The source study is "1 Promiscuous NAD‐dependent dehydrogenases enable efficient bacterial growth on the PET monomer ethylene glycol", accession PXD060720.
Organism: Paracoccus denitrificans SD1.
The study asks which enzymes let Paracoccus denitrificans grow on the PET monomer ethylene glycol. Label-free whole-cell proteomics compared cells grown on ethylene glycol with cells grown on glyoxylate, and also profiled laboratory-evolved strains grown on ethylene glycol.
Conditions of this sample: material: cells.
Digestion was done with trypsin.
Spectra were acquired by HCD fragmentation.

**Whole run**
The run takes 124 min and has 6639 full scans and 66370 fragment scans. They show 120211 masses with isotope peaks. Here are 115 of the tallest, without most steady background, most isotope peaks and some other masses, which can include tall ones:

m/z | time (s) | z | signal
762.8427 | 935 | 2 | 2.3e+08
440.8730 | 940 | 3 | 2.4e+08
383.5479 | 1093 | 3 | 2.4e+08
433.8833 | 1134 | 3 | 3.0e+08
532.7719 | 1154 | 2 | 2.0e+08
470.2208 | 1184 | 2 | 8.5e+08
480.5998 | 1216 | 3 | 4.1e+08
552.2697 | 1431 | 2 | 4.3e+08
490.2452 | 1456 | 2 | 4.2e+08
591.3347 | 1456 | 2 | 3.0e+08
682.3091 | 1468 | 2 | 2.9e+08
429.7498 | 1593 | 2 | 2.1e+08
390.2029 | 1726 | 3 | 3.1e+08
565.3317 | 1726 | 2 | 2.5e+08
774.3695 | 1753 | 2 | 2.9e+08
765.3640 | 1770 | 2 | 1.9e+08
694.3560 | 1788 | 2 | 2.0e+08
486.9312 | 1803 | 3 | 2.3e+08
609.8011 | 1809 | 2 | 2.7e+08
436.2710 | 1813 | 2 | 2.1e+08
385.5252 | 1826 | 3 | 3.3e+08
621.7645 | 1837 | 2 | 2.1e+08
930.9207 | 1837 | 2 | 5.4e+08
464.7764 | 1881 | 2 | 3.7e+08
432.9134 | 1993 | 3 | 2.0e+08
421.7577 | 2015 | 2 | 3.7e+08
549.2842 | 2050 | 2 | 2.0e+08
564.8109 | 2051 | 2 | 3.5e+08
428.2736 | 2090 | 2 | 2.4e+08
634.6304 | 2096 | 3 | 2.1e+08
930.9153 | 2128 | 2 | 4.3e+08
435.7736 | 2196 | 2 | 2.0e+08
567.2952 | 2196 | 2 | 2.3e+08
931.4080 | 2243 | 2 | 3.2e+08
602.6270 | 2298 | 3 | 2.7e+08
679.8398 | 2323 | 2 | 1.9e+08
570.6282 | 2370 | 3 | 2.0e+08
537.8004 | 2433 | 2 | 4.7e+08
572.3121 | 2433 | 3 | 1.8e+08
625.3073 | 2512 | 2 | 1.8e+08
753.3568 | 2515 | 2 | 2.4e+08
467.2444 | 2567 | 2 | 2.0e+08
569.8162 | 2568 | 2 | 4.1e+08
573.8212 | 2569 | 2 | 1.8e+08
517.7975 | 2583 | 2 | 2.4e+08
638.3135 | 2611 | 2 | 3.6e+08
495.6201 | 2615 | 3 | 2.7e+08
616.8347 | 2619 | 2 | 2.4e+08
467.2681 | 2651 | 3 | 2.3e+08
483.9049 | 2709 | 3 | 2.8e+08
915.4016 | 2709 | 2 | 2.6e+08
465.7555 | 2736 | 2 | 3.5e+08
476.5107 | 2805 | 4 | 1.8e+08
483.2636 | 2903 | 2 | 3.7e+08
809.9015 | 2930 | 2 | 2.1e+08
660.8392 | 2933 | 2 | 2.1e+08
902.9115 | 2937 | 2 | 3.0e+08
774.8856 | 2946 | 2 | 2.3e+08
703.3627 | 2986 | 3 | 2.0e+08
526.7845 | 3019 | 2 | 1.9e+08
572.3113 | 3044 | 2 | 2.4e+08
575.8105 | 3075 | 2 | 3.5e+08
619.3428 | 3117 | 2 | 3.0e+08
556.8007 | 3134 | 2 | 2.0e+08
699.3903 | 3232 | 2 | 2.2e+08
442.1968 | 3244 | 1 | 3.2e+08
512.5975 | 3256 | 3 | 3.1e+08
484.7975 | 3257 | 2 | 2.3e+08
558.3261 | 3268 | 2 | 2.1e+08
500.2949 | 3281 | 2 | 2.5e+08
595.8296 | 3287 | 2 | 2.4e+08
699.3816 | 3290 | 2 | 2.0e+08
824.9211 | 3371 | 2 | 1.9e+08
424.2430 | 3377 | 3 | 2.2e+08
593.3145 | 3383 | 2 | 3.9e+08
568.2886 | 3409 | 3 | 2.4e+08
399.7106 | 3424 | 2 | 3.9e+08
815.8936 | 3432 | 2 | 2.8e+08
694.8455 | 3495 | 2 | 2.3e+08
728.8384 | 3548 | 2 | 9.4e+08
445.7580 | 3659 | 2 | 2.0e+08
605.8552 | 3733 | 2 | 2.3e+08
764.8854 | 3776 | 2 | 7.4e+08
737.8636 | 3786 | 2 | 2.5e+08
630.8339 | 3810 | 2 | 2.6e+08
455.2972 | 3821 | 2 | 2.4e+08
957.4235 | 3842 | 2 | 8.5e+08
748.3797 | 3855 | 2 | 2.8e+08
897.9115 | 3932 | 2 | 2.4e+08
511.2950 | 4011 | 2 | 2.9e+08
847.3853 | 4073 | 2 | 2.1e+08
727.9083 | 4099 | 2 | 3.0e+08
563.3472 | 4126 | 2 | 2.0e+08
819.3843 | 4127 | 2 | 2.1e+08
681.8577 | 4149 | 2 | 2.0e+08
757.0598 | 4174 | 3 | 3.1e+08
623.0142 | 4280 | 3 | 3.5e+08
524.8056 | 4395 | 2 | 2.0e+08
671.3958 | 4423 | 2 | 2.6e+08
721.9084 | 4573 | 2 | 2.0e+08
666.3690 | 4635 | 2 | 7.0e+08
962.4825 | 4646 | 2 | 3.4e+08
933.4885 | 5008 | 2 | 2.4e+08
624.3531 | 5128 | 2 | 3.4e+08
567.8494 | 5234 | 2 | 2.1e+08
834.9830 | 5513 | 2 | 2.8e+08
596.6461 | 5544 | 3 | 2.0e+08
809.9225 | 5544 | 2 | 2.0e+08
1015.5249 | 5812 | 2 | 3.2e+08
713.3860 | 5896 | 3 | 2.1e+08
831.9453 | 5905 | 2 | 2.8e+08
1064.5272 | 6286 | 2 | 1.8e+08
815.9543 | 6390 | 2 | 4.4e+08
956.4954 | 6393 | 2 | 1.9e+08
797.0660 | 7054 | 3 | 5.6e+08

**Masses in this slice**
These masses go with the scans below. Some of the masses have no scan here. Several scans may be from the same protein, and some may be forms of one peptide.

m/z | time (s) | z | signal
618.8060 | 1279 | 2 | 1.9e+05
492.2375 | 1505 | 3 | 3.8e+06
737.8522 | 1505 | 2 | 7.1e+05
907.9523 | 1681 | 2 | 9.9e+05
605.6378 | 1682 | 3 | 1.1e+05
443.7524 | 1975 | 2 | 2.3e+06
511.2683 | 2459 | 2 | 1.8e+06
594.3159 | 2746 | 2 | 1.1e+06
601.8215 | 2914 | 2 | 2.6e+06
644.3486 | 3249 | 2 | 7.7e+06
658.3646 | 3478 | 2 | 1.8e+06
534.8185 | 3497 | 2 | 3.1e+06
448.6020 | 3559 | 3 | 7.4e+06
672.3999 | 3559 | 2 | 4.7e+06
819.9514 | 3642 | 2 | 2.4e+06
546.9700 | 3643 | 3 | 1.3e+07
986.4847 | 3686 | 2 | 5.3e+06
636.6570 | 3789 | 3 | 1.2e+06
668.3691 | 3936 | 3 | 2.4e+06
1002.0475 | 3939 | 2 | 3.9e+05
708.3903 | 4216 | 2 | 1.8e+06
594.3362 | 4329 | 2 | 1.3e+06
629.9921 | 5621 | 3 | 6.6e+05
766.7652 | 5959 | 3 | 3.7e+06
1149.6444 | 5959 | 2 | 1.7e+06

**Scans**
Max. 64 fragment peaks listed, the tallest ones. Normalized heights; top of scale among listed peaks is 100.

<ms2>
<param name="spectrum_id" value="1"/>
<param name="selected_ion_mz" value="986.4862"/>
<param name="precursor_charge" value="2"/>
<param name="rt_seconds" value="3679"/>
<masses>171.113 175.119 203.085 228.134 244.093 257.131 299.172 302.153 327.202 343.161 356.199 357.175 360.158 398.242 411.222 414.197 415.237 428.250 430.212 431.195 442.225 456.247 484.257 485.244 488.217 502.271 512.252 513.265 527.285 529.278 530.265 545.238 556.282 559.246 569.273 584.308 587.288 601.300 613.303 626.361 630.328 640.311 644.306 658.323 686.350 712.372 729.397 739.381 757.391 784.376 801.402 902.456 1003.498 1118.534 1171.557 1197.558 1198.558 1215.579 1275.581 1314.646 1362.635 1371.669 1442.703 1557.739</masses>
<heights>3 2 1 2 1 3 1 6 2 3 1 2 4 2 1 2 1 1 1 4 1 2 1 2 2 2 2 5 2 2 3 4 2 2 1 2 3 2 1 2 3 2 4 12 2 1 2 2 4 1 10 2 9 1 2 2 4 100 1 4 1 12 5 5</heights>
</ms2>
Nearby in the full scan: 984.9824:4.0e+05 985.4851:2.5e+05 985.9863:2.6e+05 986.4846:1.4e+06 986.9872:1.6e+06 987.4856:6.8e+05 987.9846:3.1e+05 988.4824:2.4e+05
Peptide: VAMLDAGVPDTTPAMNVNR
Posterior probability: 99%
Next best: none
Peak assignments: 175.119: y1 | 502.271: y4 | 801.402: y7 | 902.456: y8 | 1003.498: y9 | 1118.534: y10 | 1215.579: y11 | 1314.646: y12 | 1371.669: y13 | 1442.703: y14 | 1557.739: y15 | 171.113: b2 | 302.153: b3 | 415.237: b4 | 530.265: b5 | 601.300: b6 | 658.323: b7 | 757.391: b8 | 1171.557: b12 | 485.244: y4-NH3 | 784.376: y7-NH3 | 1197.558: y11-H2O | 1198.558: y11-NH3 | 512.252: b5-H2O | 640.311: b7-H2O | 739.381: b8-H2O | 630.328: a7 | 729.397: a8 | 203.085: AM internal | 228.134: AGV internal | 244.093: DAG internal | 343.161: DAGV internal | 357.175: LDAG internal | 360.158: MLD internal | 431.195: AMLD internal

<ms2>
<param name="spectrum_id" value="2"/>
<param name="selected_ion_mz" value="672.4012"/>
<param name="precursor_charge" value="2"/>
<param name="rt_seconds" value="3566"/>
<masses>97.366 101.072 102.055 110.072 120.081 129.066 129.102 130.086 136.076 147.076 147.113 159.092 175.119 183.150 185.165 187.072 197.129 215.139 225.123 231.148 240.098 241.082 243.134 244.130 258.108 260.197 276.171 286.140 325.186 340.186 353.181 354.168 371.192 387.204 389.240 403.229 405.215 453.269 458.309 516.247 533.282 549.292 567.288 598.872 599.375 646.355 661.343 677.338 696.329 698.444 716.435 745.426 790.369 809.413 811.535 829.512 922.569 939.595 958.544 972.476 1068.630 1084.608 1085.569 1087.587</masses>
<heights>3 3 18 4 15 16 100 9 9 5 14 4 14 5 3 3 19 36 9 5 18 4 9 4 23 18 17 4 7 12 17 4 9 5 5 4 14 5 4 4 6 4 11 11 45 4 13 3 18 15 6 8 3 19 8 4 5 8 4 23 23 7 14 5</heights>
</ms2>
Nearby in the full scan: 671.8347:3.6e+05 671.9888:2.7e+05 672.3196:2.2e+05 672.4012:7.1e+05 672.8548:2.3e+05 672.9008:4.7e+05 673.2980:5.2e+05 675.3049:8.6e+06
Peptide: FKEQIVPIEIK
Posterior probability: 99%
Next best: none
Peak assignments: 147.113: y1 | 260.197: y2 | 389.240: y3 | 599.375: y5 | 698.444: y6 | 811.535: y7 | 939.595: y8 | 1068.630: y9 | 598.872: y10 2+ | 276.171: b2 | 405.215: b3 | 533.282: b4 | 646.355: b5 | 745.426: b6 | 1084.608: b9 | 129.102: y1-H2O | 130.086: y1-NH3 | 922.569: y8-NH3 | 387.204: b3-H2O | 516.247: b4-NH3 | 340.186: PIE internal | 353.181: EQI-H2O internal | 371.192: EQI internal | 453.269: PIEI internal | 101.072: imm(Q) | 102.055: imm(E) | 120.081: imm(F)

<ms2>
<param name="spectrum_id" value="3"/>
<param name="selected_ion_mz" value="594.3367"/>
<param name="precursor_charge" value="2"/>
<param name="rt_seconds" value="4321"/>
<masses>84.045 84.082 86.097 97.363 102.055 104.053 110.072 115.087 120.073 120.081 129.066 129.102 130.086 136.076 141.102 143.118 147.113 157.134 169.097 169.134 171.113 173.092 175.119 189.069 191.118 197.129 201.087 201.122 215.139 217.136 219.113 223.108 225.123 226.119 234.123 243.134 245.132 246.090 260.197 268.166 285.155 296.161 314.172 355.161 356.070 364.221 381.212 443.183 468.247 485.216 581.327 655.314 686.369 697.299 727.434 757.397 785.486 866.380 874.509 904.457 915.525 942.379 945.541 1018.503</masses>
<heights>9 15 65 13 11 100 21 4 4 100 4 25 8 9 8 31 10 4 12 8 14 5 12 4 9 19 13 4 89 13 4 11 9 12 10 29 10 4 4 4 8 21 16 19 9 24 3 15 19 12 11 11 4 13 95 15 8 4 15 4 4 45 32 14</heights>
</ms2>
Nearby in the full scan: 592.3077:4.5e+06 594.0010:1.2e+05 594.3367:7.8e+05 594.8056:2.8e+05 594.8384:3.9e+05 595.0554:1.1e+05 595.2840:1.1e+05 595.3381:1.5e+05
Peptide: EIAFPQELIK
Posterior probability: 99%
Next best: none
Peak assignments: 147.113: y1 | 260.197: y2 | 727.434: y6 | 364.221: y6 2+ | 874.509: y7 | 945.541: y8 | 243.134: b2 | 314.172: b3 | 129.102: y1-H2O | 130.086: y1-NH3 | 225.123: b2-H2O | 296.161: b3-H2O | 102.055: a1 | 215.139: a2 | 191.118: AF-CO internal | 219.113: AF internal | 226.119: PQ internal | 355.161: PQE internal | 468.247: PQEL internal | 581.327: PQELI internal | 84.045: imm(E-H2O) | 84.082: imm(K-NH3) | 86.097: imm(L/I) | 120.081: imm(F)
Further peaks fit a co-eluting peptide: AVNFGTAFSFK (2+, m/z 594.81): 171.113: b2 | 285.155: b3 | 381.212: y3 | 904.457: y8 | 1018.503: y9

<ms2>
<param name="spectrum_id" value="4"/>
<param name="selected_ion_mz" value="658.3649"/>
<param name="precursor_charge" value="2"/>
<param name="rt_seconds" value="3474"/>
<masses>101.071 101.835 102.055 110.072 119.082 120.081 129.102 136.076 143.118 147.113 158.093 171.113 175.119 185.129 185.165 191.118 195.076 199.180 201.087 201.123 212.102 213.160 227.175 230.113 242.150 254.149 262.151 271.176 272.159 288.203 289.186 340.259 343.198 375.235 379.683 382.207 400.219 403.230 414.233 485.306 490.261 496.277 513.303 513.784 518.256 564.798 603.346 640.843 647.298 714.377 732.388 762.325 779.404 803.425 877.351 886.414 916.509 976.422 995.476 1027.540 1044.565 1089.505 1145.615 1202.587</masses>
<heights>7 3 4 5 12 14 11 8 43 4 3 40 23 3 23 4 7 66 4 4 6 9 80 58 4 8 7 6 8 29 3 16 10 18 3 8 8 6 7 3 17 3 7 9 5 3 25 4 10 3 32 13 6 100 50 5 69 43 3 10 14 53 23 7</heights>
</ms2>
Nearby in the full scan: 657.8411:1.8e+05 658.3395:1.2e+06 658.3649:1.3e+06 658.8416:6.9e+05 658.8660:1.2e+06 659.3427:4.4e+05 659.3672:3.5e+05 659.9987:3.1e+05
Peptide: AVTQLAEIDLSR
Posterior probability: 99%
Next best: none
Peak assignments: 175.119: y1 | 262.151: y2 | 375.235: y3 | 490.261: y4 | 603.346: y5 | 732.388: y6 | 803.425: y7 | 916.509: y8 | 1044.565: y9 | 1145.615: y10 | 171.113: b2 | 272.159: b3 | 400.219: b4 | 513.303: b5 | 158.093: y1-NH3 | 714.377: y6-H2O | 1027.540: y9-NH3 | 513.784: y9-H2O 2+ | 564.798: y10-NH3 2+ | 254.149: b3-H2O | 382.207: b4-H2O | 496.277: b5-NH3 | 143.118: a2 | 485.306: a5 | 185.129: LA internal | 201.087: AE internal | 201.123: VT internal | 212.102: TQ-H2O internal | 230.113: TQ internal | 242.150: QL internal | 343.198: TQL internal | 414.233: TQLA internal | 101.071: imm(Q) | 102.055: imm(E)
Further peaks fit a co-eluting peptide: ILLVDDEDDLR (2+, m/z 658.34): 227.175: b2 | 288.203: y2 | 340.259: b3 | 403.230: y3 | 518.256: y4 | 647.298: y5 | 762.325: y6 | 877.351: y7 | 976.422: y8 | 1089.505: y9 | 1202.587: y10

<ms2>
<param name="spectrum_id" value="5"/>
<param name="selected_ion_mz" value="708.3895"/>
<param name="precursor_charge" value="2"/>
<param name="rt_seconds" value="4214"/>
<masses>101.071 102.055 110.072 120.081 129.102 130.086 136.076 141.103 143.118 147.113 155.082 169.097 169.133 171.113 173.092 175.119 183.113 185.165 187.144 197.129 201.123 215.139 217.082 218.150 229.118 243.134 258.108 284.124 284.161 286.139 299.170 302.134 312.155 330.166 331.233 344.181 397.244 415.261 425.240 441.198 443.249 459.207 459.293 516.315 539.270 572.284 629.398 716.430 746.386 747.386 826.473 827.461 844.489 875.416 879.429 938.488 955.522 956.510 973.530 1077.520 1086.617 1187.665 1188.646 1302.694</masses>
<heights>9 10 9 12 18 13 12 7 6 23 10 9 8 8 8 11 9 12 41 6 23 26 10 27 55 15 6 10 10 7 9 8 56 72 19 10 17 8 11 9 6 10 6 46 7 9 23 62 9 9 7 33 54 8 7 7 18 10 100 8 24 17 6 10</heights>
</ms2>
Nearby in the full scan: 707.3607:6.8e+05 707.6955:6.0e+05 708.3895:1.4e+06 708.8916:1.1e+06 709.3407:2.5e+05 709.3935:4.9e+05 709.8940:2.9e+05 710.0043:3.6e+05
Peptide: LDTLEQSLGQLAK
Posterior probability: 99%
Next best: none
Peak assignments: 147.113: y1 | 218.150: y2 | 331.233: y3 | 459.293: y4 | 516.315: y5 | 629.398: y6 | 716.430: y7 | 844.489: y8 | 973.530: y9 | 1086.617: y10 | 1187.665: y11 | 1302.694: y12 | 229.118: b2 | 330.166: b3 | 443.249: b4 | 129.102: y1-H2O | 130.086: y1-NH3 | 826.473: y8-H2O | 827.461: y8-NH3 | 955.522: y9-H2O | 956.510: y9-NH3 | 312.155: b3-H2O | 425.240: b4-H2O | 201.123: a2 | 143.118: LG-CO internal | 171.113: LG internal | 187.144: TL-CO internal | 197.129: TL-H2O internal | 215.139: TL internal | 217.082: DT internal | 243.134: LE internal | 258.108: EQ internal | 299.170: LGQ internal | 344.181: TLE internal | 459.207: DTLE internal | 101.071: imm(Q) | 102.055: imm(E)

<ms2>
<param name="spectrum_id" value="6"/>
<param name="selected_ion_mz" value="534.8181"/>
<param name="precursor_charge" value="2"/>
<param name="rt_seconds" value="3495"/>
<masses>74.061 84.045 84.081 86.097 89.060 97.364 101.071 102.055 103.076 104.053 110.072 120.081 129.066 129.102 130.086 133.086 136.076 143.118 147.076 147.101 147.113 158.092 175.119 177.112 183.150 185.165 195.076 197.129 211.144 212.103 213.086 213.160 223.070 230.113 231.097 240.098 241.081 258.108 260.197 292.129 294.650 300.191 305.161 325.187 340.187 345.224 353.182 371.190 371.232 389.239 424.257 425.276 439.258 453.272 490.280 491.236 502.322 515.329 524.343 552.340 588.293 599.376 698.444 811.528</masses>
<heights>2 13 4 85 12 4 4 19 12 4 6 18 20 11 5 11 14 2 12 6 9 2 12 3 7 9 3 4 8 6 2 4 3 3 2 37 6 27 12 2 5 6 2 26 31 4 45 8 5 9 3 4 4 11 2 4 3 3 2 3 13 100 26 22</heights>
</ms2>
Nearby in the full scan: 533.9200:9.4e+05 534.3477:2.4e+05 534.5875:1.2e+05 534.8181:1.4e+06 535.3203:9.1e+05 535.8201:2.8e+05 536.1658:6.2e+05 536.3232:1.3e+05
Compared with scan 2, this peptide measures about 275.17 Da lighter. The peaks in common include scan 2's y1, y2, y3, y5, y6 and y7. Shifted by that mass: scan 2's b4 to 258.108 (b2 here), b5 to 371.190 (b3 here).
Peptide: EQIVPIEIK
Posterior probability: 99%
Next best: none
Peak assignments: 147.113: y1 | 260.197: y2 | 389.239: y3 | 502.322: y4 | 599.376: y5 | 300.191: y5 2+ | 698.444: y6 | 811.528: y7 | 258.108: b2 | 371.190: b3 | 129.102: y1-H2O | 130.086: y1-NH3 | 371.232: y3-H2O | 240.098: b2-H2O | 241.081: b2-NH3 | 353.182: b3-H2O | 102.055: a1 | 230.113: a2 | 183.150: PI-CO internal | 185.165: IV-CO internal | 197.129: VP internal | 211.144: PI internal | 213.160: IV internal | 340.187: PIE internal | 439.258: VPIE internal | 453.272: PIEI internal | 84.045: imm(E-H2O) | 84.081: imm(K-NH3) | 86.097: imm(L/I) | 101.071: imm(Q)

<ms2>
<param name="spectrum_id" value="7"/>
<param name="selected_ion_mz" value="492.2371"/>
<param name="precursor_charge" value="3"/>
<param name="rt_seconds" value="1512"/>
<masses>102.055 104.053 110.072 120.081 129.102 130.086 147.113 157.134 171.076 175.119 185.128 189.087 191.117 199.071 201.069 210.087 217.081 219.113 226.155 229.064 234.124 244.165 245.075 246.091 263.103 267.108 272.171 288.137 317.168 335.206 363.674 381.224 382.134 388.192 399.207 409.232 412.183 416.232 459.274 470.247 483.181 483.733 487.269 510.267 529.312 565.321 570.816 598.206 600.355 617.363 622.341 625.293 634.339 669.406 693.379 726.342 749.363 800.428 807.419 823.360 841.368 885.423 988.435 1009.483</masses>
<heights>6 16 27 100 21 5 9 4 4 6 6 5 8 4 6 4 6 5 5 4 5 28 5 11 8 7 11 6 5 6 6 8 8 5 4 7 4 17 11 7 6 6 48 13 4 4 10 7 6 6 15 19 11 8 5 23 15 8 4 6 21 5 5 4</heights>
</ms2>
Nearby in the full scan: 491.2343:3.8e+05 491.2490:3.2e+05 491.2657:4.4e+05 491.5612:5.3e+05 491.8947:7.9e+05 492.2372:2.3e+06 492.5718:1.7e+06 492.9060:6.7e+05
Peptide: KGMVAFDTDEHPK
Posterior probability: 99%
Next best: none
Peak assignments: 147.113: y1 | 244.165: y2 | 381.224: y3 | 191.117: y3 2+ | 510.267: y4 | 625.293: y5 | 726.342: y6 | 363.674: y6 2+ | 841.368: y7 | 988.435: y8 | 317.168: b3 | 416.232: b4 | 487.269: b5 | 634.339: b6 | 749.363: b7 | 129.102: y1-H2O | 130.086: y1-NH3 | 226.155: y2-H2O | 823.360: y7-H2O | 412.183: y7-H2O 2+ | 399.207: b4-NH3 | 470.247: b5-NH3 | 459.274: a5 | 189.087: DT-CO internal | 199.071: DT-H2O internal | 217.081: DT internal | 219.113: AF internal | 245.075: DE internal | 263.103: FD internal | 267.108: EH internal | 288.137: GMV internal | 382.134: DEH internal | 483.181: TDEH internal | 102.055: imm(E) | 104.053: imm(M) | 110.072: imm(H) | 120.081: imm(F)

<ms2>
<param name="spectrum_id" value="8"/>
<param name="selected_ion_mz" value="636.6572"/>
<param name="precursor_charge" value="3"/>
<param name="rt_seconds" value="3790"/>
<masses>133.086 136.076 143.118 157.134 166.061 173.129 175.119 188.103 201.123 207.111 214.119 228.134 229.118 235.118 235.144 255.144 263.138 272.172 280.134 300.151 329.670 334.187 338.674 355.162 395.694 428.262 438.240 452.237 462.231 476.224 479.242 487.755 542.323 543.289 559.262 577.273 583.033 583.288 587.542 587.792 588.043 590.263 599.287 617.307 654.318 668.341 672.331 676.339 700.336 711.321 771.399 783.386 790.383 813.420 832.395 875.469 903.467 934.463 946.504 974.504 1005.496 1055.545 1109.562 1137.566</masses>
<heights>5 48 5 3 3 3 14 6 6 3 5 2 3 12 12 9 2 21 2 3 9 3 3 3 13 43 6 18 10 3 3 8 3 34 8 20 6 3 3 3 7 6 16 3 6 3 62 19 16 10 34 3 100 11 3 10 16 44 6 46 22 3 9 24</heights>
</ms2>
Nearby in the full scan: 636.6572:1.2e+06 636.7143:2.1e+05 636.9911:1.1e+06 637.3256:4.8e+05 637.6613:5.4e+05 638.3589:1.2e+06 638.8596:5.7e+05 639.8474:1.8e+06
Peptide: no confident match

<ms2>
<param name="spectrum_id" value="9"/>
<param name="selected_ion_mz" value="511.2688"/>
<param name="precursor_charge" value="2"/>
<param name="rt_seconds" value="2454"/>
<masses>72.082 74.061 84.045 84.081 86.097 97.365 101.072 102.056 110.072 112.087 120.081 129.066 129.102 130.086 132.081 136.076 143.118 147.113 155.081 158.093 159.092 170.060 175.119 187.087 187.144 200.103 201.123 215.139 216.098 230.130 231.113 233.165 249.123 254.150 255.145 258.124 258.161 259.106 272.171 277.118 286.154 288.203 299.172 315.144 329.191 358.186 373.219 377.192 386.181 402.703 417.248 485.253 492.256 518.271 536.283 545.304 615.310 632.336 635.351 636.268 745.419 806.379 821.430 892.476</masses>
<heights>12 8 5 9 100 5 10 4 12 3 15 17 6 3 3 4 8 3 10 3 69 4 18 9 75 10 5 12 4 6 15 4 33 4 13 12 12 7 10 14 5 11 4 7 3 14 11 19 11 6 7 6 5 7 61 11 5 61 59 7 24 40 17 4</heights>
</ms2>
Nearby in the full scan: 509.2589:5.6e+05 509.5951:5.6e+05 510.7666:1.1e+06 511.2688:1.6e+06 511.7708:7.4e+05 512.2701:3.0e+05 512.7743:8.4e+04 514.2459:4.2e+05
Peptide: EFISQELR
Posterior probability: 99%
Next best: none
Peak assignments: 175.119: y1 | 288.203: y2 | 417.248: y3 | 545.304: y4 | 632.336: y5 | 745.419: y6 | 277.118: b2 | 158.093: y1-NH3 | 615.310: y5-NH3 | 259.106: b2-H2O | 102.056: a1 | 249.123: a2 | 84.045: imm(E-H2O) | 86.097: imm(L/I) | 101.072: imm(Q) | 112.087: imm(R-NH3) | 120.081: imm(F)
Further peaks fit a co-eluting peptide: AGAWVYTPR (2+, m/z 510.76): 129.066: b2 | 200.103: b3 | 272.171: y2 | 373.219: y3 | 386.181: b4 | 485.253: b5 | 536.283: y4 | 635.351: y5 | 821.430: y6

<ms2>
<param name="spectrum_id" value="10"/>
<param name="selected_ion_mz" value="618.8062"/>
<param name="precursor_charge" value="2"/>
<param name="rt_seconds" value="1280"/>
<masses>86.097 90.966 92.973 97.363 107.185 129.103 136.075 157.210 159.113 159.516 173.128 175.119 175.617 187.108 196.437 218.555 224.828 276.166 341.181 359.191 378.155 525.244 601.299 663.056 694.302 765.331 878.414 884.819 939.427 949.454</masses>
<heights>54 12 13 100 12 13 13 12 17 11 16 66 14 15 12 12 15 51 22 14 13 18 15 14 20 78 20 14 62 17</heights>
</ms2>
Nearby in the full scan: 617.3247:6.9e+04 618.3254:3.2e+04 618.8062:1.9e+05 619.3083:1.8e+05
Peptide: unknown

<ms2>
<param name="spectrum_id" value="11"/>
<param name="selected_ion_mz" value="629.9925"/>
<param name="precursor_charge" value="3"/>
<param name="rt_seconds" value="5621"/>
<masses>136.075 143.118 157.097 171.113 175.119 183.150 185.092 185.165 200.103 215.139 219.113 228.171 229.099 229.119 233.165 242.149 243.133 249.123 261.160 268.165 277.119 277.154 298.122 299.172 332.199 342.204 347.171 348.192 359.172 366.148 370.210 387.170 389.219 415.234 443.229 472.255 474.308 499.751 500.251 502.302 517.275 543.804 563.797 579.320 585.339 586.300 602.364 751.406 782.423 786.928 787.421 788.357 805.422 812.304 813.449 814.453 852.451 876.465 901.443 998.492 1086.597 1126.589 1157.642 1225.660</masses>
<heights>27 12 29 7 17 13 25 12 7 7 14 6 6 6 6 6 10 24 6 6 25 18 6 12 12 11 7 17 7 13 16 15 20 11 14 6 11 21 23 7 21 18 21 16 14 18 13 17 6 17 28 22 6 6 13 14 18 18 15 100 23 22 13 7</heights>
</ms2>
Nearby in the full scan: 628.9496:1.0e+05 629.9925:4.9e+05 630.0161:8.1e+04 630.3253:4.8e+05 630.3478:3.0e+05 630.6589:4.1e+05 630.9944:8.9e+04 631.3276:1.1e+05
Peptide: SPMAYLVKPLSDYFTR
Posterior probability: 99%
Next best: none
Peak assignments: 175.119: y1 | 586.300: y4 | 788.357: y6 | 901.443: y7 | 998.492: y8 | 499.751: y8 2+ | 1126.589: y9 | 563.797: y9 2+ | 1225.660: y10 | 751.406: y12 2+ | 786.928: y13 2+ | 852.451: y14 2+ | 185.092: b2 | 387.170: b4 | 298.122: b3-H2O | 157.097: a2 | 359.172: a4 | 228.171: VK internal | 229.099: PM internal | 249.123: FT internal | 277.154: YL internal | 348.192: AYL internal | 366.148: MAY internal | 136.075: imm(Y) | 500.251: y8 2+ isotope

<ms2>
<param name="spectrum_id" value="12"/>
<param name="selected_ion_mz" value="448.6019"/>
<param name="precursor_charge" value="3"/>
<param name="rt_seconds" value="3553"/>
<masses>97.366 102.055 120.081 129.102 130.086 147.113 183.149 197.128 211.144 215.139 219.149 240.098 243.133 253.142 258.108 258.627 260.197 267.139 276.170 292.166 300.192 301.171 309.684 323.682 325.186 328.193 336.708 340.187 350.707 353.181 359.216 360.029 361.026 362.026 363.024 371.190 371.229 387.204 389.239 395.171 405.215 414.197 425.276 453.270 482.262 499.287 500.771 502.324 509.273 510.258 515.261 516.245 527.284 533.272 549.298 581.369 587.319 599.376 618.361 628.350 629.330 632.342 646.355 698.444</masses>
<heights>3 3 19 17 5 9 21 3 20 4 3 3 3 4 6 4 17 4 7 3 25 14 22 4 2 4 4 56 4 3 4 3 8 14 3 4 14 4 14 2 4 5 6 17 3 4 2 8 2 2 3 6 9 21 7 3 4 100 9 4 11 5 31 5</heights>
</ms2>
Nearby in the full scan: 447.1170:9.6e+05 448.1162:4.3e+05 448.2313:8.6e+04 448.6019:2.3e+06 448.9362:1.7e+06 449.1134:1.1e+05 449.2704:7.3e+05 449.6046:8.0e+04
Same neutral mass as scan 2, at another charge and at about the same time. Shared peaks include that scan's b3, b4, b5, y1, y2, y3, y5 and y6.
Peptide: FKEQIVPIEIK
Posterior probability: 99%
Next best: none
Peak assignments: 147.113: y1 | 260.197: y2 | 389.239: y3 | 502.324: y4 | 599.376: y5 | 300.192: y5 2+ | 698.444: y6 | 276.170: b2 | 405.215: b3 | 533.272: b4 | 267.139: b4 2+ | 646.355: b5 | 323.682: b5 2+ | 129.102: y1-H2O | 130.086: y1-NH3 | 371.229: y3-H2O | 581.369: y5-H2O | 387.204: b3-H2O | 515.261: b4-H2O | 516.245: b4-NH3 | 258.627: b4-NH3 2+ | 628.350: b5-H2O | 629.330: b5-NH3 | 618.361: a5 | 183.149: PI-CO internal | 197.128: VP internal | 211.144: PI internal | 215.139: IE-CO internal | 240.098: EQ-H2O internal | 243.133: IE internal | 258.108: EQ internal | 340.187: PIE internal | 353.181: EQI-H2O internal | 371.190: EQI internal | 453.270: PIEI internal | 499.287: KEQI internal | 102.055: imm(E) | 120.081: imm(F)

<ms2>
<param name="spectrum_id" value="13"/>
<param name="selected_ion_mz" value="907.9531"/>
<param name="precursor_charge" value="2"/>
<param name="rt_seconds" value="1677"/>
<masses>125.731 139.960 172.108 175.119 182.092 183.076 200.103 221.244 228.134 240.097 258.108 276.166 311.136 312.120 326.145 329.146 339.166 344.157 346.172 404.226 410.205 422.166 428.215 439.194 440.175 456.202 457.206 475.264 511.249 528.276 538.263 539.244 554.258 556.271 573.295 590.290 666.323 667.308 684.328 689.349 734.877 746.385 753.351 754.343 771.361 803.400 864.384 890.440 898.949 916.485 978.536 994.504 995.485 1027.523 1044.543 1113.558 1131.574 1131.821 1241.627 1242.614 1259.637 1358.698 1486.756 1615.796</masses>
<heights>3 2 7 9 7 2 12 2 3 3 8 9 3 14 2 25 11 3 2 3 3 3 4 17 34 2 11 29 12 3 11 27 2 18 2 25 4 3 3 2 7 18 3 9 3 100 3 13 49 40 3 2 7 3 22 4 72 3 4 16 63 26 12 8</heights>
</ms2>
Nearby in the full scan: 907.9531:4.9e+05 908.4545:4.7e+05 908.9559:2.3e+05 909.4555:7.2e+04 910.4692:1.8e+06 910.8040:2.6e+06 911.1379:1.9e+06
Peptide: QAEQVQSQIGGVDAQTR
Posterior probability: 99%
Next best: none
Peak assignments: 175.119: y1 | 276.166: y2 | 404.226: y3 | 475.264: y4 | 590.290: y5 | 689.349: y6 | 746.385: y7 | 803.400: y8 | 916.485: y9 | 1044.543: y10 | 1131.574: y11 | 1259.637: y12 | 1358.698: y13 | 1486.756: y14 | 1615.796: y15 | 200.103: b2 | 329.146: b3 | 457.206: b4 | 556.271: b5 | 684.328: b6 | 771.361: b7 | 1027.523: y10-NH3 | 1113.558: y11-H2O | 1241.627: y12-H2O | 1242.614: y12-NH3 | 734.877: y14-H2O 2+ | 182.092: b2-H2O | 183.076: b2-NH3 | 311.136: b3-H2O | 312.120: b3-NH3 | 439.194: b4-H2O | 440.175: b4-NH3 | 538.263: b5-H2O | 539.244: b5-NH3 | 666.323: b6-H2O | 667.308: b6-NH3 | 753.351: b7-H2O | 754.343: b7-NH3 | 994.504: b9-H2O | 995.485: b9-NH3 | 172.108: a2 | 528.276: a5 | 898.949: precursor-H2O 2+ | 228.134: QV internal | 240.097: EQ-H2O internal | 258.108: EQ internal | 326.145: QSQ-H2O internal | 344.157: QSQ internal | 428.215: AEQV internal

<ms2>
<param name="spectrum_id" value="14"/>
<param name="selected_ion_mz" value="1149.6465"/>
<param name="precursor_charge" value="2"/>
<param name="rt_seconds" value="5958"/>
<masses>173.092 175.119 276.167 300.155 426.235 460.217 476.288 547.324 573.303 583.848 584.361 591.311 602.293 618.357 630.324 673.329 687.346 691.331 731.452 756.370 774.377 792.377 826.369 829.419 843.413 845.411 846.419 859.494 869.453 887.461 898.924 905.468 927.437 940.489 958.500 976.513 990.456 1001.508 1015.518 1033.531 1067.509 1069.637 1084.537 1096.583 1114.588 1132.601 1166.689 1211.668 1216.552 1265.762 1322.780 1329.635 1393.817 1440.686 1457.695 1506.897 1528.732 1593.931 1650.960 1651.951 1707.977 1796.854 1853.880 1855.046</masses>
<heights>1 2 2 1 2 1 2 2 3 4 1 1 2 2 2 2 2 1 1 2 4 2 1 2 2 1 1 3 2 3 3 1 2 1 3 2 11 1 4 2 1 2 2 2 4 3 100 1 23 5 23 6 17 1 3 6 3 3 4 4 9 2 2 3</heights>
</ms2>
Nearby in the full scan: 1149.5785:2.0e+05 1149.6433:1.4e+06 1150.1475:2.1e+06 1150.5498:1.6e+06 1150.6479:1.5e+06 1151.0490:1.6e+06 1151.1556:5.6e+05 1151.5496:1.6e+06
Peptide: TAIGTFGGSLAGVPPIQLAATVTR
Posterior probability: 99%
Next best: none
Peak assignments: 175.119: y1 | 276.167: y2 | 476.288: y4 | 547.324: y5 | 618.357: y6 | 859.494: y8 | 1069.637: y10 | 1166.689: y11 | 1265.762: y12 | 1322.780: y13 | 1393.817: y14 | 1506.897: y15 | 1593.931: y16 | 1650.960: y17 | 1707.977: y18 | 1855.046: y19 | 173.092: b2 | 591.311: b6 | 905.468: b10 | 976.513: b11 | 1033.531: b12 | 1132.601: b13 | 426.235: b5-H2O | 573.303: b6-H2O | 630.324: b7-H2O | 687.346: b8-H2O | 774.377: b9-H2O | 887.461: b10-H2O | 958.500: b11-H2O | 1015.518: b12-H2O | 1114.588: b13-H2O | 1651.951: y17 isotope
Further peaks fit a co-eluting peptide: GELFGPGNAQLPEPPMLMMDR (2+, m/z 1150.55): 300.155: b3 | 990.456: y8 | 1084.537: b11 | 1216.552: y10 | 1329.635: y11 | 1457.695: y12 | 1528.732: y13 | 1796.854: y16 | 1853.880: y17

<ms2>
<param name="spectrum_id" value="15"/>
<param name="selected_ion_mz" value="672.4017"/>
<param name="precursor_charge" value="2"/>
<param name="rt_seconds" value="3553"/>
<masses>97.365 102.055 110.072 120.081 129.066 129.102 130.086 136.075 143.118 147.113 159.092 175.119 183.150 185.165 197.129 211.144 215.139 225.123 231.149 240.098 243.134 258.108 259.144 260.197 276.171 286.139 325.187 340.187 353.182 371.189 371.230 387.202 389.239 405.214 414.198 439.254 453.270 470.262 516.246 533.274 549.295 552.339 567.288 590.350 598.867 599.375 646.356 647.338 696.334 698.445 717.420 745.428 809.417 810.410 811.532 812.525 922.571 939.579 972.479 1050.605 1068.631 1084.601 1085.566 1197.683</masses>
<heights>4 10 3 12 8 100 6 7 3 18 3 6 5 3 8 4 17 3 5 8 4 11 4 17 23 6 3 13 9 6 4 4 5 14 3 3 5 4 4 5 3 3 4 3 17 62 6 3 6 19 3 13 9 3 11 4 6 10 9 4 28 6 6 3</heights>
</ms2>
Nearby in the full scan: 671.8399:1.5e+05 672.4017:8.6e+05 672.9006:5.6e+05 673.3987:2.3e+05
The same precursor as scan 2 and at about the same time. Recurring here: that scan's y2, y3, y5, y6, y7, y8, y9 and y10 2+.
Peptide: FKEQIVPIEIK
Posterior probability: 99%
Next best: none
Peak assignments: 147.113: y1 | 260.197: y2 | 389.239: y3 | 599.375: y5 | 698.445: y6 | 811.532: y7 | 939.579: y8 | 1068.631: y9 | 598.867: y10 2+ | 276.171: b2 | 405.214: b3 | 533.274: b4 | 646.356: b5 | 745.428: b6 | 1084.601: b9 | 1197.683: b10 | 129.102: y1-H2O | 130.086: y1-NH3 | 371.230: y3-H2O | 922.571: y8-NH3 | 259.144: b2-NH3 | 387.202: b3-H2O | 516.246: b4-NH3 | 183.150: PI-CO internal | 197.129: VP internal | 211.144: PI internal | 215.139: IE-CO internal | 225.123: IE-H2O internal | 240.098: EQ-H2O internal | 243.134: IE internal | 258.108: EQ internal | 340.187: PIE internal | 353.182: EQI-H2O internal | 371.189: EQI internal | 439.254: VPIE internal | 453.270: PIEI internal | 470.262: EQIV internal | 102.055: imm(E) | 120.081: imm(F)

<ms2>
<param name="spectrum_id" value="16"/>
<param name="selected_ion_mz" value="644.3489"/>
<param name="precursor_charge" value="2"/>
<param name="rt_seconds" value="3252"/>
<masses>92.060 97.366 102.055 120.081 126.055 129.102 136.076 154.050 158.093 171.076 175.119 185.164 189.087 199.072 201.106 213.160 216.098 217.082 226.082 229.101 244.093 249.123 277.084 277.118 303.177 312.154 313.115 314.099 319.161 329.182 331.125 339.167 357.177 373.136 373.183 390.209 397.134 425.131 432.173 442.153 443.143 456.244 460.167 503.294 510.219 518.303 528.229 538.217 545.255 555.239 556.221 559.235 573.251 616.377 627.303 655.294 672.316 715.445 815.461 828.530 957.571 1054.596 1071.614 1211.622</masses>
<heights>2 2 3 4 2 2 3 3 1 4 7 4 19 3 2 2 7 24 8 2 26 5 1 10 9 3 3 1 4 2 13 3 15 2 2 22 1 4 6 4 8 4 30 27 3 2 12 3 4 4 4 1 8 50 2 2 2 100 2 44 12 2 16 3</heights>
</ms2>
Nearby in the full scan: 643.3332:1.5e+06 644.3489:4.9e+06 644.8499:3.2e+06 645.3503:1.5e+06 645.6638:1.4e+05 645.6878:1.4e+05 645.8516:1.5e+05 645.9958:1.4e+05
Peptide: SENEIVILSGAR
Posterior probability: 99%
Next best: none
Peak assignments: 175.119: y1 | 303.177: y3 | 390.209: y4 | 503.294: y5 | 616.377: y6 | 715.445: y7 | 828.530: y8 | 957.571: y9 | 1071.614: y10 | 217.082: b2 | 331.125: b3 | 460.167: b4 | 573.251: b5 | 672.316: b6 | 158.093: y1-NH3 | 373.183: y4-NH3 | 1054.596: y10-NH3 | 199.072: b2-H2O | 313.115: b3-H2O | 314.099: b3-NH3 | 442.153: b4-H2O | 443.143: b4-NH3 | 555.239: b5-H2O | 556.221: b5-NH3 | 655.294: b6-NH3 | 189.087: a2 | 432.173: a4 | 545.255: a5 | 185.164: IV-CO internal | 213.160: IV internal | 216.098: SGA internal | 226.082: EN-H2O internal | 244.093: EN internal | 329.182: LSGA internal | 339.167: NEI-H2O internal | 357.177: NEI internal | 373.136: ENE internal | 456.244: NEIV internal | 102.055: imm(E)

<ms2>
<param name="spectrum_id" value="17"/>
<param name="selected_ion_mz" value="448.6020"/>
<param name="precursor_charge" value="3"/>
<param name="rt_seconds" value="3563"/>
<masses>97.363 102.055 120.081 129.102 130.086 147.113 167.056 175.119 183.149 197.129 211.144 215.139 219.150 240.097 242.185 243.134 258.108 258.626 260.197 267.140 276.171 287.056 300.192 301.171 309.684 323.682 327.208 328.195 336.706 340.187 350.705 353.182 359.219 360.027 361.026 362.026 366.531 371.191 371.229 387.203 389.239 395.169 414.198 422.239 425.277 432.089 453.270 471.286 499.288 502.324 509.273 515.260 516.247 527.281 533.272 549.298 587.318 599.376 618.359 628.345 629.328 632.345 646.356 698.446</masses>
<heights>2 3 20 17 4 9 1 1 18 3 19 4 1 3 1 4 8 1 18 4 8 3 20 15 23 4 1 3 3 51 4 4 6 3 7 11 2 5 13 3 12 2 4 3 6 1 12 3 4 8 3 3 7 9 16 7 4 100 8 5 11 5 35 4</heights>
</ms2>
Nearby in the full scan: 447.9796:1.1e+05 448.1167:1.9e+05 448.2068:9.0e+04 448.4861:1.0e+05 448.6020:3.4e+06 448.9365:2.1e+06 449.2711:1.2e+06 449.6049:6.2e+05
Same precursor as scan 12 and at about the same time. Shared peaks include that scan's b5 2+, y1, y2, y3, y4, y5, y5 2+ and y6.
Peptide: FKEQIVPIEIK
Posterior probability: 99%
Next best: none
Peak assignments: 147.113: y1 | 260.197: y2 | 389.239: y3 | 502.324: y4 | 599.376: y5 | 300.192: y5 2+ | 698.446: y6 | 276.171: b2 | 533.272: b4 | 267.140: b4 2+ | 646.356: b5 | 323.682: b5 2+ | 129.102: y1-H2O | 130.086: y1-NH3 | 242.185: y2-H2O | 371.229: y3-H2O | 387.203: b3-H2O | 515.260: b4-H2O | 516.247: b4-NH3 | 258.626: b4-NH3 2+ | 628.345: b5-H2O | 629.328: b5-NH3 | 618.359: a5 | 183.149: PI-CO internal | 197.129: VP internal | 211.144: PI internal | 215.139: IE-CO internal | 240.097: EQ-H2O internal | 243.134: IE internal | 258.108: EQ internal | 340.187: PIE internal | 353.182: EQI-H2O internal | 371.191: EQI internal | 453.270: PIEI internal | 499.288: KEQI internal | 102.055: imm(E) | 120.081: imm(F)

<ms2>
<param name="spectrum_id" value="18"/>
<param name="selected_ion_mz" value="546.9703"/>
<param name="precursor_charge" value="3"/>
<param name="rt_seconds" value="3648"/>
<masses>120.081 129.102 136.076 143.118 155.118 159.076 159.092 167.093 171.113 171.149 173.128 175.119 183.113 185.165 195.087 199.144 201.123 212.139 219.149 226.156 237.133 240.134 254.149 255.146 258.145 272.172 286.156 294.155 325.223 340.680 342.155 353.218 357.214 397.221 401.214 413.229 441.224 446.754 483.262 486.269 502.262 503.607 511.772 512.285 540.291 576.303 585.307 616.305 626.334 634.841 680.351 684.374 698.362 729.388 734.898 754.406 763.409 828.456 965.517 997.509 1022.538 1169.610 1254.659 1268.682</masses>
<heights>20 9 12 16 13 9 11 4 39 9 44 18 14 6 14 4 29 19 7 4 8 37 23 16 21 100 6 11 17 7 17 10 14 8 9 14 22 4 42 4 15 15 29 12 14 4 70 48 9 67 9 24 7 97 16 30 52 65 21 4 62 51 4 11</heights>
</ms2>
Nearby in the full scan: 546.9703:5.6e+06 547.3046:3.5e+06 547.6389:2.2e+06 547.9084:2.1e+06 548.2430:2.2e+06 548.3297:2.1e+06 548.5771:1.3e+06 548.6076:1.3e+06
Peptide: IGTVVFGHVLNTEPR
Posterior probability: 98%
Next best: none
Peak assignments: 175.119: y1 | 272.172: y2 | 401.214: y3 | 502.262: y4 | 616.305: y5 | 729.388: y6 | 828.456: y7 | 965.517: y8 | 483.262: y8 2+ | 1022.538: y9 | 511.772: y9 2+ | 1169.610: y10 | 585.307: y10 2+ | 1268.682: y11 | 634.841: y11 2+ | 734.898: y13 2+ | 763.409: y14 2+ | 171.113: b2 | 684.374: b13 2+ | 255.146: y2-NH3 | 576.303: y10-H2O 2+ | 626.334: y11-NH3 2+ | 754.406: y14-H2O 2+ | 254.149: b3-H2O | 353.218: b4-H2O | 397.221: b8-H2O 2+ | 446.754: b9-H2O 2+ | 143.118: a2 | 159.076: GT internal | 167.093: GH-CO internal | 171.149: VV-CO internal | 173.128: TV-CO internal | 183.113: TV-H2O internal | 195.087: GH internal | 199.144: VV internal | 201.123: TV internal | 237.133: HV internal | 240.134: GTV-H2O internal | 258.145: GTV internal | 294.155: GHV internal | 342.155: FGH internal | 357.214: GTVV internal | 441.224: VFGH internal | 120.081: imm(F)

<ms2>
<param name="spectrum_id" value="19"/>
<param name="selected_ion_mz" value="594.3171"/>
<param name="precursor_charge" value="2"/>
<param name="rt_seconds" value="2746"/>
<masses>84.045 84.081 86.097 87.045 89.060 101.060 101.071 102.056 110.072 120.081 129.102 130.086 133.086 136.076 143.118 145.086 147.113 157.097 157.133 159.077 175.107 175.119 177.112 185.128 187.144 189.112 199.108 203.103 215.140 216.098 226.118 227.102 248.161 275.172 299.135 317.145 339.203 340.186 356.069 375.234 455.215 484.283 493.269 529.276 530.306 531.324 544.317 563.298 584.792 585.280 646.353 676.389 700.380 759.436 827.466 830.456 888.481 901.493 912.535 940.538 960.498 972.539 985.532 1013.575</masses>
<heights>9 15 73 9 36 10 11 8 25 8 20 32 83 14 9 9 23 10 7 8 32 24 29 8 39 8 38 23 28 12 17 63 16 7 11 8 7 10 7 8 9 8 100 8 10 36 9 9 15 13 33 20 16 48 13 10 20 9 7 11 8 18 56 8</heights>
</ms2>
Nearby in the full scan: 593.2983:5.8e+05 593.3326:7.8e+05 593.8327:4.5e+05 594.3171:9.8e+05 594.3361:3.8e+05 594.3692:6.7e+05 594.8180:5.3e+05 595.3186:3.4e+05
Peptide: TTPEIDGVLSR
Posterior probability: 99%
Next best: none
Peak assignments: 175.119: y1 | 375.234: y3 | 531.324: y5 | 646.353: y6 | 759.436: y7 | 888.481: y8 | 985.532: y9 | 493.269: y9 2+ | 203.103: b2 | 175.107: a2 | 340.186: PEI internal | 455.215: PEID internal | 84.045: imm(E-H2O) | 86.097: imm(L/I) | 102.056: imm(E)

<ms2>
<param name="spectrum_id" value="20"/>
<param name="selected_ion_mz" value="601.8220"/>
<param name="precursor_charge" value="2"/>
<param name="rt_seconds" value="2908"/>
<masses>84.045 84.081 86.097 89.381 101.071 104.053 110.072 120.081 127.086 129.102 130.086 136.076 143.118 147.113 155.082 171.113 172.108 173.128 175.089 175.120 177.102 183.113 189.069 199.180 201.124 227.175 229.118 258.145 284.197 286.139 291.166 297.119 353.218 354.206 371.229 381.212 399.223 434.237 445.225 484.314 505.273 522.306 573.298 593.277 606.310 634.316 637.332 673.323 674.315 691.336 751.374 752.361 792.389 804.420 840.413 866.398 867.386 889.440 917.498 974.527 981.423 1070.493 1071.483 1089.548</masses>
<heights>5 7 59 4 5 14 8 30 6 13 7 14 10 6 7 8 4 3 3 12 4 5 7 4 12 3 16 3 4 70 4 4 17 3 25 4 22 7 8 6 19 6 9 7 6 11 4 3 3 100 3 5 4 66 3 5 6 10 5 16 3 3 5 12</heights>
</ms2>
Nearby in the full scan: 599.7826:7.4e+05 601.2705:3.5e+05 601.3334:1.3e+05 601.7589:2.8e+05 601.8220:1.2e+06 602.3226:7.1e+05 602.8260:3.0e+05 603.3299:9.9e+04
Peptide: LDGLLGEATASR
Posterior probability: 99%
Next best: none
Peak assignments: 175.120: y1 | 434.237: y4 | 505.273: y5 | 634.316: y6 | 691.336: y7 | 804.420: y8 | 917.498: y9 | 974.527: y10 | 1089.548: y11 | 229.118: b2 | 286.139: b3 | 399.223: b4 | 673.323: y7-H2O | 674.315: y7-NH3 | 381.212: b4-H2O | 201.124: a2 | 258.145: a3 | 371.229: a4 | 143.118: GL-CO internal | 171.113: GL internal | 199.180: LL-CO internal | 227.175: LL internal | 284.197: GLL internal | 84.045: imm(E-H2O) | 86.097: imm(L/I)

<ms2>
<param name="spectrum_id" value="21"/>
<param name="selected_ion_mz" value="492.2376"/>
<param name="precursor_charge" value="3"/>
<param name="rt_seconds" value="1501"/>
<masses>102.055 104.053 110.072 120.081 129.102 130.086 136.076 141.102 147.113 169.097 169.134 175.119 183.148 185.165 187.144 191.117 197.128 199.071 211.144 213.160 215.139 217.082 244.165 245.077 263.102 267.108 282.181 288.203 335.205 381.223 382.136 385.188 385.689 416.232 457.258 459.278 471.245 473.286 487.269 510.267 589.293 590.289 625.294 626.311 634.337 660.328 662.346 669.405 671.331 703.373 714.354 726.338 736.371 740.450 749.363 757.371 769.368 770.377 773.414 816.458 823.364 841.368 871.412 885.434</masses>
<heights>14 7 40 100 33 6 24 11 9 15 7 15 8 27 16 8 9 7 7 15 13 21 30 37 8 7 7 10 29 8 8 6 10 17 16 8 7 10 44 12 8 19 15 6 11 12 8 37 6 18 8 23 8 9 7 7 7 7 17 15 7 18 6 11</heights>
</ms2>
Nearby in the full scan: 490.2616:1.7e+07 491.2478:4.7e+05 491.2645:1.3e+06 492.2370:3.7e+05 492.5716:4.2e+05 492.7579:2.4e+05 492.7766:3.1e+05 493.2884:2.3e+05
Same precursor as scan 7 and at about the same time. Recurring here: that scan's y1, y2, y3, y3 2+, y4, y5, y6 and y7.
Peptide: KGMVAFDTDEHPK
Posterior probability: 99%
Next best: none
Peak assignments: 147.113: y1 | 244.165: y2 | 381.223: y3 | 191.117: y3 2+ | 510.267: y4 | 625.294: y5 | 726.338: y6 | 841.368: y7 | 416.232: b4 | 487.269: b5 | 634.337: b6 | 749.363: b7 | 129.102: y1-H2O | 130.086: y1-NH3 | 823.364: y7-H2O | 169.097: b2-NH3 | 459.278: a5 | 382.136: DEH internal | 102.055: imm(E) | 104.053: imm(M) | 110.072: imm(H) | 120.081: imm(F)

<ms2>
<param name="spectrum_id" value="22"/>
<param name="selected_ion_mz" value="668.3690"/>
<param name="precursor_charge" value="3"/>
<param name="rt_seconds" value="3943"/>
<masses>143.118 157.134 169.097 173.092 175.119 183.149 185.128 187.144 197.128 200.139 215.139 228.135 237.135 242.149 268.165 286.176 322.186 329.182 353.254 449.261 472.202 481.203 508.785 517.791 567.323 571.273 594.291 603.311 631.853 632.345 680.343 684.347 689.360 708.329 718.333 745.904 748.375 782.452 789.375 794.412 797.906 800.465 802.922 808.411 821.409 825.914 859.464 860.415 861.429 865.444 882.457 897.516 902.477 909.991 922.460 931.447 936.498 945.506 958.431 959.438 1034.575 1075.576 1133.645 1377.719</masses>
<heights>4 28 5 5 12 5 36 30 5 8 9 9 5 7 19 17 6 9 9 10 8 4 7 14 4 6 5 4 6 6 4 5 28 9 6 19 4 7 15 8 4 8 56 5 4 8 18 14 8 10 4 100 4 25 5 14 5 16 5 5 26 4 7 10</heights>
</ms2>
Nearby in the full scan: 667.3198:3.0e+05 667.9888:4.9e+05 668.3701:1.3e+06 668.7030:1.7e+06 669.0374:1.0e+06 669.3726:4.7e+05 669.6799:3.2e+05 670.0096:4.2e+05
Peptide: IATINIDEVHPGQEVVLR
Posterior probability: 99%
Next best: none
Peak assignments: 175.119: y1 | 800.465: y7 | 897.516: y8 | 449.261: y8 2+ | 1034.575: y9 | 517.791: y9 2+ | 1133.645: y10 | 567.323: y10 2+ | 631.853: y11 2+ | 1377.719: y12 | 689.360: y12 2+ | 745.904: y13 2+ | 802.922: y14 2+ | 859.464: y15 2+ | 909.991: y16 2+ | 945.506: y17 2+ | 185.128: b2 | 286.176: b3 | 782.452: y7-H2O | 508.785: y9-H2O 2+ | 794.412: y14-NH3 2+ | 936.498: y17-H2O 2+ | 268.165: b3-H2O | 157.134: a2 | 173.092: AT internal | 187.144: TI-CO internal | 197.128: TI-H2O internal | 200.139: IN-CO internal | 215.139: TI internal | 228.135: IN internal | 237.135: VH internal | 329.182: TIN internal | 472.202: NIDE internal | 481.203: DEVH internal

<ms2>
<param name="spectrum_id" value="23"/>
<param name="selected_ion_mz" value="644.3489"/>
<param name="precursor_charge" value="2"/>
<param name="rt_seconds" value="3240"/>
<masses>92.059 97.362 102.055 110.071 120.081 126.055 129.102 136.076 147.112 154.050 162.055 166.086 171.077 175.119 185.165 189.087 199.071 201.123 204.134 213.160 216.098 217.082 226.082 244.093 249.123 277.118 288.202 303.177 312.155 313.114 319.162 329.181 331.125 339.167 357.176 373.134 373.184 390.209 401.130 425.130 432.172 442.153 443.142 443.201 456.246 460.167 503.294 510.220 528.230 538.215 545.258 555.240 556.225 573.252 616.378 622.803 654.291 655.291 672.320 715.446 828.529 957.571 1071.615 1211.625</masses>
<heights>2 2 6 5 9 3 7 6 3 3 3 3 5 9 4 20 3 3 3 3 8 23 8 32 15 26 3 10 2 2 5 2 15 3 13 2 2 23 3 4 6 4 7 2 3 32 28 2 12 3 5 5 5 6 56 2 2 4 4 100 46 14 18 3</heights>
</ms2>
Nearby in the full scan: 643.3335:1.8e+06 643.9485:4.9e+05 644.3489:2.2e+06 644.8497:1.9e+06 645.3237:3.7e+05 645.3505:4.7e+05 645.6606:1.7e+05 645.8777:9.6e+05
The same precursor as scan 16 and at about the same time. Recurring here: scan 16's y3, y4, y5, y6, y7, y8, y9 and y10.
Peptide: SENEIVILSGAR
Posterior probability: 99%
Next best: none
Peak assignments: 175.119: y1 | 303.177: y3 | 390.209: y4 | 503.294: y5 | 616.378: y6 | 715.446: y7 | 828.529: y8 | 957.571: y9 | 1071.615: y10 | 217.082: b2 | 331.125: b3 | 460.167: b4 | 573.252: b5 | 672.320: b6 | 373.184: y4-NH3 | 199.071: b2-H2O | 313.114: b3-H2O | 442.153: b4-H2O | 443.142: b4-NH3 | 555.240: b5-H2O | 556.225: b5-NH3 | 655.291: b6-NH3 | 189.087: a2 | 432.172: a4 | 545.258: a5 | 185.165: IV-CO internal | 201.123: LS internal | 213.160: IV internal | 216.098: SGA internal | 226.082: EN-H2O internal | 244.093: EN internal | 329.181: LSGA internal | 339.167: NEI-H2O internal | 357.176: NEI internal | 373.134: ENE internal | 456.246: NEIV internal | 102.055: imm(E)

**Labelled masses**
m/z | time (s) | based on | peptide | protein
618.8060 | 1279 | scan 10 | no label | -
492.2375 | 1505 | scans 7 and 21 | KGMVAFDTDEHPK | Acetyl-CoA acetyltransferase (A1B5F6)
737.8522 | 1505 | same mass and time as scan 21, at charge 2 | KGMVAFDTDEHPK | Acetyl-CoA acetyltransferase (A1B5F6)
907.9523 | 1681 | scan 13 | QAEQVQSQIGGVDAQTR | Membrane fusion protein (MFP) family protein (A1B3N5)
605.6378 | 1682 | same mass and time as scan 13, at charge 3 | QAEQVQSQIGGVDAQTR | Membrane fusion protein (MFP) family protein (A1B3N5)
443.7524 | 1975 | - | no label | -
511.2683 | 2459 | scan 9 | EFISQELR | Membrane fusion protein (MFP) family protein (A1B3N5)
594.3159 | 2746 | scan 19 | TTPEIDGVLSR | Membrane fusion protein (MFP) family protein (A1B3N5)
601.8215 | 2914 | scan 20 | LDGLLGEATASR | Membrane fusion protein (MFP) family protein (A1B3N5)
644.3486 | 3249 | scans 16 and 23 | SENEIVILSGAR | Acetyl-CoA acetyltransferase (A1B5F6)
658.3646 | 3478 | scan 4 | AVTQLAEIDLSR | Membrane fusion protein (MFP) family protein (A1B3N5)
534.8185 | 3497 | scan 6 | EQIVPIEIK | Acetyl-CoA acetyltransferase (A1B5F6)
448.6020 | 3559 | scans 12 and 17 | FKEQIVPIEIK | Acetyl-CoA acetyltransferase (A1B5F6)
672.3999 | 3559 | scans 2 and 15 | FKEQIVPIEIK | Acetyl-CoA acetyltransferase (A1B5F6)
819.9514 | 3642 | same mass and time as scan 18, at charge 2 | IGTVVFGHVLNTEPR | Acetyl-CoA acetyltransferase (A1B5F6)
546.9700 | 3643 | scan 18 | IGTVVFGHVLNTEPR | Acetyl-CoA acetyltransferase (A1B5F6)
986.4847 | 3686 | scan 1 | VAMLDAGVPDTTPAMNVNR | Acetyl-CoA acetyltransferase (A1B5F6)
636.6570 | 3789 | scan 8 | no label | -
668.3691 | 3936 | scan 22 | IATINIDEVHPGQEVVLR | Membrane fusion protein (MFP) family protein (A1B3N5)
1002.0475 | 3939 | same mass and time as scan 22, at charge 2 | IATINIDEVHPGQEVVLR | Membrane fusion protein (MFP) family protein (A1B3N5)
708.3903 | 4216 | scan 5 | LDTLEQSLGQLAK | Membrane fusion protein (MFP) family protein (A1B3N5)
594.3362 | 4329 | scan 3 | EIAFPQELIK | Membrane fusion protein (MFP) family protein (A1B3N5)
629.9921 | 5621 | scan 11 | SPMAYLVKPLSDYFTR | Membrane fusion protein (MFP) family protein (A1B3N5)
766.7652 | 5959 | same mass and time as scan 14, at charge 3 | TAIGTFGGSLAGVPPIQLAATVTR | Acetyl-CoA acetyltransferase (A1B5F6)
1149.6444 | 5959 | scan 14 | TAIGTFGGSLAGVPPIQLAATVTR | Acetyl-CoA acetyltransferase (A1B5F6)

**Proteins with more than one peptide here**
- Scans 1, 2, 6, 7, 12, 14, 15, 16, 17, 18, 21 and 23: 7 peptides of Acetyl-CoA acetyltransferase (Pden_2663, A1B5F6). These scans cover residues 2-37, 50-64, 71-89, 197-207 and 210-222 of its 393 residues.
- Scans 3, 4, 5, 9, 11, 13, 19, 20 and 22: 9 peptides of Membrane fusion protein (MFP) family protein (Pden_2037, A1B3N5). These scans cover residues 162-171, 194-223, 230-237, 263-274, 277-288, 371-388, 396-406 and 457-472 of its 477 residues.